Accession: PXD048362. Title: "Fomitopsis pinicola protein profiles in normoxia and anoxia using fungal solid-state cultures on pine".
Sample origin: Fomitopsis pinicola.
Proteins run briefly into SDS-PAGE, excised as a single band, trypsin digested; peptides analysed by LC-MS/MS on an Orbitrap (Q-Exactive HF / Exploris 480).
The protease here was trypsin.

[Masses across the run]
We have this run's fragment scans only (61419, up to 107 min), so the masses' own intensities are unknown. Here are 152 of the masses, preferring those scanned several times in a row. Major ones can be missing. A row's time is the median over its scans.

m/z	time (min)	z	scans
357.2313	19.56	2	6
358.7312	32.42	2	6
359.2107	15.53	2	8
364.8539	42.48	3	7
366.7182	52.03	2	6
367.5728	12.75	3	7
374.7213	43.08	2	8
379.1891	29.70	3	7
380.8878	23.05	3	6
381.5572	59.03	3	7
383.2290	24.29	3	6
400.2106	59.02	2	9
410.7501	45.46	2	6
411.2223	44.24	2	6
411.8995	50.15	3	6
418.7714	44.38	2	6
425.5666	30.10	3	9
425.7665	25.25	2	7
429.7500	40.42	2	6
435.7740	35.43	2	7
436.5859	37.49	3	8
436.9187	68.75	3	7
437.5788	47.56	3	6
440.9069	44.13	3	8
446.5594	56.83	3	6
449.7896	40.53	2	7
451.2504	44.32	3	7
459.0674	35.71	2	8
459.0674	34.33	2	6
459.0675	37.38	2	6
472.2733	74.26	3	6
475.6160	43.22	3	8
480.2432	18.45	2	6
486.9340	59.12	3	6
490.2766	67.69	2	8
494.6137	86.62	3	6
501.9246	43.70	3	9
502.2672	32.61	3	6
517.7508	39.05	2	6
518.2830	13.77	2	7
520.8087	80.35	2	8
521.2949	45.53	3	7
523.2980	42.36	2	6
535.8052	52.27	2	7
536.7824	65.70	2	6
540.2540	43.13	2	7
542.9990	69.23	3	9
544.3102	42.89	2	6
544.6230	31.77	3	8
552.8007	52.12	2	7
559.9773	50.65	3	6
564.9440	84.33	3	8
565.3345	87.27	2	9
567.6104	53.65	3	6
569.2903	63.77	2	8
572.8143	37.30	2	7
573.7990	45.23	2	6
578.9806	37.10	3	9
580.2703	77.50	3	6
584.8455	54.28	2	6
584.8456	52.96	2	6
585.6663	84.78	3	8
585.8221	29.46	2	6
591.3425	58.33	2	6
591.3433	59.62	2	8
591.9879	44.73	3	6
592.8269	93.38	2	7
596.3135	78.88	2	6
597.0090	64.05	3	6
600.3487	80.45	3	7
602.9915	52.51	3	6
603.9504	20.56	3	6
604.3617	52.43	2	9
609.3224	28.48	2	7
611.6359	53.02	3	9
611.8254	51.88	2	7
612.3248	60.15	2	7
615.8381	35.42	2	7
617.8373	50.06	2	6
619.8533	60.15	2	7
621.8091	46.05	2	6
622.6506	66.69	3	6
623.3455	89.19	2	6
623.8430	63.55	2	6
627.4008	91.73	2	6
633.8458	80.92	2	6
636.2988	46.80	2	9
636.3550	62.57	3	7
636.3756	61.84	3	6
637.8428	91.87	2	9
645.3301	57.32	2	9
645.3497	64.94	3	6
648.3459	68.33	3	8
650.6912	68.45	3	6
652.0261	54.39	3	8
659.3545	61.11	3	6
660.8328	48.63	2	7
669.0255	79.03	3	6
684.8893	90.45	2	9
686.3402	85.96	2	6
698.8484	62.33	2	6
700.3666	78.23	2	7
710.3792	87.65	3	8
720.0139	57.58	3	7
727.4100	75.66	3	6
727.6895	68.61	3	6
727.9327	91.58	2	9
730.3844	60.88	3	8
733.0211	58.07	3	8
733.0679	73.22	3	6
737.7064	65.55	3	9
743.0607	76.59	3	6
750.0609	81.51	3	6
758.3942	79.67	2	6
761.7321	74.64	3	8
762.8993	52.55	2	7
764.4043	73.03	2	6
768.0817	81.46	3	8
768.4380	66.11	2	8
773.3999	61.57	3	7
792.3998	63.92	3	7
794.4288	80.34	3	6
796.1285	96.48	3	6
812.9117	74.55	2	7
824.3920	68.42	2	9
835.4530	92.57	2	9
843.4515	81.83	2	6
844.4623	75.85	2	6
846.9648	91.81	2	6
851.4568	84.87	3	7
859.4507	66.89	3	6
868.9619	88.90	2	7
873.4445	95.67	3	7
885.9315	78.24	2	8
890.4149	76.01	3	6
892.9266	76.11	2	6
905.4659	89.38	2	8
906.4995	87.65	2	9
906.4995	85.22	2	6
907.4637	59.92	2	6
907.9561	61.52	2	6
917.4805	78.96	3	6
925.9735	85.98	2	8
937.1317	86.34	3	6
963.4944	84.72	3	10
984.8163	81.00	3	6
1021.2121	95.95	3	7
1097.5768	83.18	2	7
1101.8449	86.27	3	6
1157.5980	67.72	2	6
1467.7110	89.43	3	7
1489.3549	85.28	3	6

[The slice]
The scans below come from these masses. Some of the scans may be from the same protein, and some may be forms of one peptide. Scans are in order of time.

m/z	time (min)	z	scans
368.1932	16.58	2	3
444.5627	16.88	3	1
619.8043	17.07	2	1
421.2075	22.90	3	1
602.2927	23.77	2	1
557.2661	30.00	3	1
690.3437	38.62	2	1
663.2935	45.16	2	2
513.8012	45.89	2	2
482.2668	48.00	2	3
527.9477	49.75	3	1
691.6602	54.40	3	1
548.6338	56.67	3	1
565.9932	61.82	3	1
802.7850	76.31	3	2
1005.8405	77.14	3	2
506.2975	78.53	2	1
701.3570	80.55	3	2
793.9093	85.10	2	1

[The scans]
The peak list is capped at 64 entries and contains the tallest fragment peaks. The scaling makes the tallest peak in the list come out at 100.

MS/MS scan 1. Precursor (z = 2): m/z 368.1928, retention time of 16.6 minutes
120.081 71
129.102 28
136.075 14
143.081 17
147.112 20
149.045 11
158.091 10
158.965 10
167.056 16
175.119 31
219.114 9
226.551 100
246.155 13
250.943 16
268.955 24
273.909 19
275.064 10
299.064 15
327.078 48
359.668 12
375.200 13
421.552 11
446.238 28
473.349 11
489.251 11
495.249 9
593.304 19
ID: AAFAEAR
Conf.: very likely
Next best: none close
Source protein: NAD-binding protein (FOMPIDRAFT_150536, S8DMZ9, Fomitopsis schrenkii)
What each peak is: 120.081 (imm F); 143.081 (b2); 158.091 (y1-NH3); 175.119 (y1); 246.155 (y2); 375.200 (y3); 446.238 (y4); 593.304 (y5)

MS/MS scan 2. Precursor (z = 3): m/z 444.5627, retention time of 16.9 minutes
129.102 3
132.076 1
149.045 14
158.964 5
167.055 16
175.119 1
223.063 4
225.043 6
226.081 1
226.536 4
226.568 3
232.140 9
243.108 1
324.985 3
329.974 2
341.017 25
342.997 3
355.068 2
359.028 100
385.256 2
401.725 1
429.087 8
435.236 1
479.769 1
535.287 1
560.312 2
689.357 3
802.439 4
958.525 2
ID: MNQGVLEEQRK
Conf.: very likely
Next best: none close
Source protein: Autophagy-related protein 3 (FOMPIDRAFT_1021827, S8EHH8, Fomitopsis schrenkii)
What each peak is: 129.102 (y1-H2O); 401.725 (y6^2); 479.769 (y8^2); 535.287 (y9-NH3^2); 560.312 (y4); 689.357 (y5); 802.439 (y6); 958.525 (y8)

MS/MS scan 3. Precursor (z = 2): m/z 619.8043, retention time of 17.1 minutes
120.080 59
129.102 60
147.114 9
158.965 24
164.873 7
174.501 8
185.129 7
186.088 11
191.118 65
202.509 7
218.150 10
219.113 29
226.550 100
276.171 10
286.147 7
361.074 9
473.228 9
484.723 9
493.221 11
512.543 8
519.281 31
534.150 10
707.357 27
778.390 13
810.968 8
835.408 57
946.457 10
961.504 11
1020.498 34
ID: AFGQGATSPSTSK
Conf.: near certain
Next best: none close
Source protein: Autophagy-related protein 3 (FOMPIDRAFT_1021827, S8EHH8, Fomitopsis schrenkii)
What each peak is: 120.080 (imm F); 129.102 (y1-H2O); 147.114 (y1); 186.088 (internal-GQ); 191.118 (a2); 219.113 (b2); 473.228 (y10-H2O^2); 519.281 (y5); 707.357 (y7); 778.390 (y8); 835.408 (y9); 946.457 (y10-NH3); 1020.498 (y11)

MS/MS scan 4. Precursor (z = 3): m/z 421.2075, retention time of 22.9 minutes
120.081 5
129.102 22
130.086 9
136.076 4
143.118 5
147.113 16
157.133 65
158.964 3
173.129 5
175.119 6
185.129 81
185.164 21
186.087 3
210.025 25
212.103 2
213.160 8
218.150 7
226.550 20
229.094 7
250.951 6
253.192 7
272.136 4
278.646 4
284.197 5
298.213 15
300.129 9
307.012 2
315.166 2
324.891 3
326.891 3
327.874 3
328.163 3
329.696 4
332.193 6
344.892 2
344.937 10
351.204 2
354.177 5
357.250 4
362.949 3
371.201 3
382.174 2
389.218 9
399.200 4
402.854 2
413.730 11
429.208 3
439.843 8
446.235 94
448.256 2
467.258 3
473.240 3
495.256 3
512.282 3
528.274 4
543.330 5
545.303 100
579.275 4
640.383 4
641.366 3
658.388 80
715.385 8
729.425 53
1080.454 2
ID: not identified

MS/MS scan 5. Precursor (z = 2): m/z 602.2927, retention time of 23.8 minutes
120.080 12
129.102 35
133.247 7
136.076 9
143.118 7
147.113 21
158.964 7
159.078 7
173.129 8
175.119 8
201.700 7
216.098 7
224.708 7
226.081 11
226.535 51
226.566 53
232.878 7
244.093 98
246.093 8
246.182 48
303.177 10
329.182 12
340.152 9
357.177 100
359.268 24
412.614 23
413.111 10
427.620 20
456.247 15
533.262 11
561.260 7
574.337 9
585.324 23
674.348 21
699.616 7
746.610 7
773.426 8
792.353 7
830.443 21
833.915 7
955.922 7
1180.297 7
Relative to scan 2, this peptide measures about 128.10 Da lighter. Moved by the same mass: that scan's y5 to 561.260 (y4 here), y6 to 674.348 (y5 here), y8 to 830.443 (y7 here).
ID: MNQGVLEEQR
Conf.: very likely
Next best: none close
Source protein: Autophagy-related protein 3 (FOMPIDRAFT_1021827, S8EHH8, Fomitopsis schrenkii)
What each peak is: 175.119 (y1); 246.093 (b2); 303.177 (y2); 561.260 (y4); 674.348 (y5); 773.426 (y6); 830.443 (y7)

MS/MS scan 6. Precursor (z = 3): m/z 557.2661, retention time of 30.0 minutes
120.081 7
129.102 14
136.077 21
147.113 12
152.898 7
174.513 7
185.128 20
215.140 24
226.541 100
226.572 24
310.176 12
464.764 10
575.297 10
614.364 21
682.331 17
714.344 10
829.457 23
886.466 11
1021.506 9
ID: no confident match

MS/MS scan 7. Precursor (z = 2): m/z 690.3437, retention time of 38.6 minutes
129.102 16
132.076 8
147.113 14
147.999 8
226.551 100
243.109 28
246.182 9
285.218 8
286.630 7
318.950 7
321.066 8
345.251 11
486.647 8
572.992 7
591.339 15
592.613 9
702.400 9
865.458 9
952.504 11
ID: GGQANSYDEIVVK
Conf.: near certain
Next best: none close
Source protein: Class E vacuolar protein-sorting machinery protein HSE1 (FOMPIDRAFT_1162436, S8ECQ3, Fomitopsis schrenkii)
What each peak is: 129.102 (y1-H2O); 147.113 (y1); 243.109 (b3); 246.182 (y2); 345.251 (y3); 702.400 (y6); 865.458 (y7); 952.504 (y8)

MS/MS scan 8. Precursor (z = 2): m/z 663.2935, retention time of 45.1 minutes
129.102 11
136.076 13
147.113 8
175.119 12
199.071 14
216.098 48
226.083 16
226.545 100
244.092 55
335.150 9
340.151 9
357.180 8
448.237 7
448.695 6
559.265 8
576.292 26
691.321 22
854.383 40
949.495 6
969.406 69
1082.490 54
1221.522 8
ID: unidentified

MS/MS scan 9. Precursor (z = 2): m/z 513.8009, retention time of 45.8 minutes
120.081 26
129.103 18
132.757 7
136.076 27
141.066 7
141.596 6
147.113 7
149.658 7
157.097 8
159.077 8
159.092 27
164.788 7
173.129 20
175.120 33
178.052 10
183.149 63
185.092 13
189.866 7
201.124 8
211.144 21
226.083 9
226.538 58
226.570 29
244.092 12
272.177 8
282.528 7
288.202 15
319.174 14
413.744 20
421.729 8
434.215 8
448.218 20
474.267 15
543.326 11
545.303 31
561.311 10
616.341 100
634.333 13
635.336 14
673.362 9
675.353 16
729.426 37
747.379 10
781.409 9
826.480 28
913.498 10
ID: LSPLAAGELR
Conf.: near certain
Next best: none close
Source protein: CAAX prenyl protease (FOMPIDRAFT_1150347, S8FEW6, Fomitopsis schrenkii)
What each peak is: 173.129 (a2); 175.120 (y1); 201.124 (b2); 288.202 (y2); 413.744 (y8^2); 474.267 (y4); 545.303 (y5); 616.341 (y6); 729.426 (y7); 826.480 (y8)

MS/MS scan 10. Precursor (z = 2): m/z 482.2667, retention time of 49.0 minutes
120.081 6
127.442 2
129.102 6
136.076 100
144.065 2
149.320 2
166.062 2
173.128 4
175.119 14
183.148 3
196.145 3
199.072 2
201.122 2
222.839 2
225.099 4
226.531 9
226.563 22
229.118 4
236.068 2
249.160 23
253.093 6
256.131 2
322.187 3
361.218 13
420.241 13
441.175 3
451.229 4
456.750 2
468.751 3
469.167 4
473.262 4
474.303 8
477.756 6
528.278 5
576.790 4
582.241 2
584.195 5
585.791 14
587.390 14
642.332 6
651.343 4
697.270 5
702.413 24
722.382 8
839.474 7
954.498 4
ID: QLASLEFR
Conf.: very likely
Next best: none close
Source protein: Fumarylacetoacetase-like C-terminal domain-containing protein (FOMPIDRAFT_1038726, S8EZ30, Fomitopsis schrenkii)
What each peak is: 120.081 (imm F); 175.119 (y1); 322.187 (y2); 451.229 (y3); 473.262 (parent-H2O^2); 651.343 (y5); 722.382 (y6)

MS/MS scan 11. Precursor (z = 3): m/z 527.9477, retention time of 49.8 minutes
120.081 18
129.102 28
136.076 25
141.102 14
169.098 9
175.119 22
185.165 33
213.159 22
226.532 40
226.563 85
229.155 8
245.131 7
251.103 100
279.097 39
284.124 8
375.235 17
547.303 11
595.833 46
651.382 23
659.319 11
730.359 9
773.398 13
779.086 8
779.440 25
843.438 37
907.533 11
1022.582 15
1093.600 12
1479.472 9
ID: DYLPADKQYLVTR
Conf.: near certain
Next best: none close
Source protein: Autophagy-related protein 3 (FOMPIDRAFT_1021827, S8EHH8, Fomitopsis schrenkii)
What each peak is: 136.076 (imm Y); 141.102 (internal-PA-CO); 169.098 (internal-PA); 175.119 (y1); 185.165 (internal-LV-CO); 213.159 (internal-LV); 251.103 (a2); 279.097 (b2); 284.124 (internal-PAD); 375.235 (y3); 547.303 (y9^2); 595.833 (y10^2); 651.382 (y5); 779.440 (y6); 907.533 (y7); 1093.600 (y9)

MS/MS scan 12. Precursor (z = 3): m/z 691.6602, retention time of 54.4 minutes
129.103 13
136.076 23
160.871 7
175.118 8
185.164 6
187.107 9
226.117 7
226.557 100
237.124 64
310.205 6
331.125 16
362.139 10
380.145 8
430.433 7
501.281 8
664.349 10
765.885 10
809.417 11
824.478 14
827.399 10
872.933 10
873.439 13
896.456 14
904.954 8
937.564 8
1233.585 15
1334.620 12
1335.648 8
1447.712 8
ID: TYDVM[Oxidation]ITYDKYYQTPR
Conf.: near certain
Next best: none close
Source protein: Autophagy-related protein 3 (FOMPIDRAFT_1021827, S8EHH8, Fomitopsis schrenkii)
What each peak is: 136.076 (imm Y); 175.118 (y1); 237.124 (a2); 362.139 (b3-H2O); 380.145 (b3); 501.281 (y4); 664.349 (y5); 827.399 (y6); 1233.585 (y9); 1334.620 (y10); 1447.712 (y11)

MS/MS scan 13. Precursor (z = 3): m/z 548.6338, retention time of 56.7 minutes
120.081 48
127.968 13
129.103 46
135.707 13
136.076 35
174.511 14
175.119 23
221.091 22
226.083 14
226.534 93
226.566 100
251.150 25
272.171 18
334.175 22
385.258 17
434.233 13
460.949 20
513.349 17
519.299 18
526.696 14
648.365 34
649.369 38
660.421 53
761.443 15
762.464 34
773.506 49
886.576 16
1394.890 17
ID: QDGNTNQLIFKIPR
Conf.: near certain
Next best: none close
Source protein: Fumarylacetoacetase-like C-terminal domain-containing protein (FOMPIDRAFT_1038726, S8EZ30, Fomitopsis schrenkii)
What each peak is: 120.081 (imm F); 175.119 (y1); 226.083 (b2-H2O); 272.171 (y2); 385.258 (y3); 513.349 (y4); 660.421 (y5); 773.506 (y6); 886.576 (y7)

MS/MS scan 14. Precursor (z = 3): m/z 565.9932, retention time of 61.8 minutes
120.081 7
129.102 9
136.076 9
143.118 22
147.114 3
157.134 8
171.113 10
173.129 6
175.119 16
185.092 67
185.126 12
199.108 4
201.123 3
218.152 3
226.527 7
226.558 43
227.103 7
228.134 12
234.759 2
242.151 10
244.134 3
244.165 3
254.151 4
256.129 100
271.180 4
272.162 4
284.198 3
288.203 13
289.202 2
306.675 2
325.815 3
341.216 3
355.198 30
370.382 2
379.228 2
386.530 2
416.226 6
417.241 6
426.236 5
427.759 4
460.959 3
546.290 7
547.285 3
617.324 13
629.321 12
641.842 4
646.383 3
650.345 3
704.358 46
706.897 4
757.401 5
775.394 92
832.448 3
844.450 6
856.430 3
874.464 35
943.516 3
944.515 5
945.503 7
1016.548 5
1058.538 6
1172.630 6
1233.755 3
ID: LAVIQLDVSKPDEIR
Conf.: very likely
Next best: none close
Source protein: NAD-binding protein (FOMPIDRAFT_150536, S8DMZ9, Fomitopsis schrenkii)
What each peak is: 157.134 (a2); 175.119 (y1); 185.126 (b2); 271.180 (y2-NH3); 284.198 (b3); 288.203 (y2); 417.241 (y3); 629.321 (y5); 641.842 (y11-NH3^2); 650.345 (y11^2); 706.897 (y12^2); 844.450 (y7); 943.516 (y8); 1058.538 (y9)

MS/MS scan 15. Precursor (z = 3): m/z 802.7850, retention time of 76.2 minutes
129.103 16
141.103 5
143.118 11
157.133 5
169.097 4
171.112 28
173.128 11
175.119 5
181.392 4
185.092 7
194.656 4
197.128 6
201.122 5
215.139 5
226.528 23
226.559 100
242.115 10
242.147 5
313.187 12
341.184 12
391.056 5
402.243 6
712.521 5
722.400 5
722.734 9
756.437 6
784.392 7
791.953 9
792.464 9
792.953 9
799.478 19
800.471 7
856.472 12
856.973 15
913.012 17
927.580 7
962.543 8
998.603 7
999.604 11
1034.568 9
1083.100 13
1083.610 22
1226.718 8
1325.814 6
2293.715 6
ID: VAAPSGVIEAGEVEVAKGNLLQVR
Conf.: near certain
Next best: none close
Source protein: Autophagy-related protein 3 (FOMPIDRAFT_1021827, S8EHH8, Fomitopsis schrenkii)
What each peak is: 143.118 (a2); 171.112 (b2); 175.119 (y1); 242.115 (internal-PSG); 242.147 (b3); 341.184 (internal-PSGV); 402.243 (y3); 722.400 (y21^3); 722.734 (y21^3 isotope); 756.437 (y14^2); 791.953 (y15^2); 799.478 (y7); 856.472 (y16^2); 856.973 (y16^2 isotope); 913.012 (y17^2); 927.580 (y8); 962.543 (y18^2); 998.603 (y9); 1034.568 (y20^2); 1083.100 (y21^2); 1083.610 (y21^2 isotope); 1226.718 (y11); 1325.814 (y12)

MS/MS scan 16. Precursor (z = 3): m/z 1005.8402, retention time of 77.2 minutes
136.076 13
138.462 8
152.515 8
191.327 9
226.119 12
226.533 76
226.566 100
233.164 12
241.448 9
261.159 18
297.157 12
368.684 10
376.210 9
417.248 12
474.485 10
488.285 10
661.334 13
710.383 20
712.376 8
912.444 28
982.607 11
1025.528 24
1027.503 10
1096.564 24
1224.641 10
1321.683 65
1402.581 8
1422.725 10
ID: IFVGAPASTTAAGTGYQTPQALSDYAVTTR
Conf.: very likely
Next best: none close
Source protein: chitinase (FOMPIDRAFT_97135, S8E6T2, Fomitopsis schrenkii)
What each peak is: 136.076 (imm Y); 226.119 (internal-PQ); 233.164 (a2); 261.159 (b2); 297.157 (internal-PQA); 417.248 (b4); 488.285 (b5); 661.334 (y12^2); 710.383 (y6); 912.444 (y8); 1025.528 (y9); 1027.503 (y20-NH3^2); 1096.564 (y10); 1224.641 (y11); 1321.683 (y12); 1422.725 (y13)

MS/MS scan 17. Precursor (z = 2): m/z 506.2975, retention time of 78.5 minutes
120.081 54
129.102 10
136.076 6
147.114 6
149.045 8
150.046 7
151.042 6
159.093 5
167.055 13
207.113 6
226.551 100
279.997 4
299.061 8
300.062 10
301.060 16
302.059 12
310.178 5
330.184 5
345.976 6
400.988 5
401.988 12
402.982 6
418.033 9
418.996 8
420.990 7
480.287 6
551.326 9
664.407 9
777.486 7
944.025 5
ID: FSLLAGLYK
Conf.: near certain
Next best: none close
Source protein: CAAX prenyl protease (FOMPIDRAFT_1150347, S8FEW6, Fomitopsis schrenkii)
What each peak is: 120.081 (imm F); 129.102 (y1-H2O); 136.076 (imm Y); 147.114 (y1); 207.113 (a2); 310.178 (y2); 330.184 (b3-H2O); 480.287 (y4); 551.326 (y5); 664.407 (y6); 777.486 (y7)

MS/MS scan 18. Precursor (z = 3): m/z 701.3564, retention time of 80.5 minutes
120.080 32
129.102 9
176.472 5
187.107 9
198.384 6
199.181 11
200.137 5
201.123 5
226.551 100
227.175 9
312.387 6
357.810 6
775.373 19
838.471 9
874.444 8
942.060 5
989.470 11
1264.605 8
ID: TPLTPSQIFQDVSADHAFK
Conf.: toss-up
Next best: none close
Source protein: Autophagy-related protein 3 (FOMPIDRAFT_1021827, S8EHH8, Fomitopsis schrenkii), if the peptide is right
What each peak is: 120.080 (imm F); 129.102 (y1-H2O); 775.373 (y7); 838.471 (b8); 874.444 (y8); 989.470 (y9); 1264.605 (y11)

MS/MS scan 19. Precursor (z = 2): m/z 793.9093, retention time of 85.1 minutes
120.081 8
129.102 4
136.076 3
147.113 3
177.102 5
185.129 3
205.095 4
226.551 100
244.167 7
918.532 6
ID: GFDTFTPISTYIPK
Conf.: very likely
Next best: none close
Source protein: Fumarylacetoacetase-like C-terminal domain-containing protein (FOMPIDRAFT_1038726, S8EZ30, Fomitopsis schrenkii)
What each peak is: 120.081 (imm F); 129.102 (y1-H2O); 136.076 (imm Y); 147.113 (y1); 177.102 (a2); 205.095 (b2); 244.167 (y2); 918.532 (y8)

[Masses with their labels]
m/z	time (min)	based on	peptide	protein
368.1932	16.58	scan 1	AAFAEAR	NAD-binding protein (S8DMZ9)
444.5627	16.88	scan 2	MNQGVLEEQRK	Autophagy-related protein 3 (S8EHH8)
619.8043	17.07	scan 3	AFGQGATSPSTSK	Autophagy-related protein 3 (S8EHH8)
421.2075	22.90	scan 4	unassigned	-
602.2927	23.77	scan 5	MNQGVLEEQR	Autophagy-related protein 3 (S8EHH8)
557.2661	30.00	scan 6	unassigned	-
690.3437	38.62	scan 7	GGQANSYDEIVVK	Class E vacuolar protein-sorting machinery protein HSE1 (S8ECQ3)
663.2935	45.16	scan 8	unassigned	-
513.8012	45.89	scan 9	LSPLAAGELR	CAAX prenyl protease (S8FEW6)
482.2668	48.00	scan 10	QLASLEFR	Fumarylacetoacetase-like C-terminal domain-containing protein (S8EZ30)
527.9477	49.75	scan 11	DYLPADKQYLVTR	Autophagy-related protein 3 (S8EHH8)
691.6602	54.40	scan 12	TYDVM[Oxidation]ITYDKYYQTPR	Autophagy-related protein 3 (S8EHH8)
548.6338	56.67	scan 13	QDGNTNQLIFKIPR	Fumarylacetoacetase-like C-terminal domain-containing protein (S8EZ30)
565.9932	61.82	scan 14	LAVIQLDVSKPDEIR	NAD-binding protein (S8DMZ9)
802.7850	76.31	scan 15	VAAPSGVIEAGEVEVAKGNLLQVR	Autophagy-related protein 3 (S8EHH8)
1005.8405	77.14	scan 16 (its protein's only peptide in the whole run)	IFVGAPASTTAAGTGYQTPQALSDYAVTTR	chitinase (S8E6T2) (rests on one peptide)
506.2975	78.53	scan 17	FSLLAGLYK	CAAX prenyl protease (S8FEW6)
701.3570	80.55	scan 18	TPLTPSQIFQDVSADHAFK (uncertain)	Autophagy-related protein 3 (S8EHH8), if the peptide is right
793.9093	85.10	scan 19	GFDTFTPISTYIPK	Fumarylacetoacetase-like C-terminal domain-containing protein (S8EZ30)

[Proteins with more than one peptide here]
- Scans 1 and 14: 2 peptides of NAD-binding protein (FOMPIDRAFT_150536, S8DMZ9, Fomitopsis schrenkii). These scans cover residues 54-75 of its 286 residues.
- Scans 2, 3, 5, 11, 12 and 15: 6 peptides of Autophagy-related protein 3 (FOMPIDRAFT_1021827, S8EHH8, Fomitopsis schrenkii). These scans cover residues 61-73, 189-228 and 291-314 of its 373 residues. Scan 18 may belong here too.
- Scans 9 and 17: 2 peptides of CAAX prenyl protease (FOMPIDRAFT_1150347, S8FEW6, Fomitopsis schrenkii). These scans cover residues 82-90 and 231-240 of its 465 residues.
- Scans 10, 13 and 19: 3 peptides of Fumarylacetoacetase-like C-terminal domain-containing protein (FOMPIDRAFT_1038726, S8EZ30, Fomitopsis schrenkii). These scans cover residues 149-162, 183-196 and 241-248 of its 260 residues.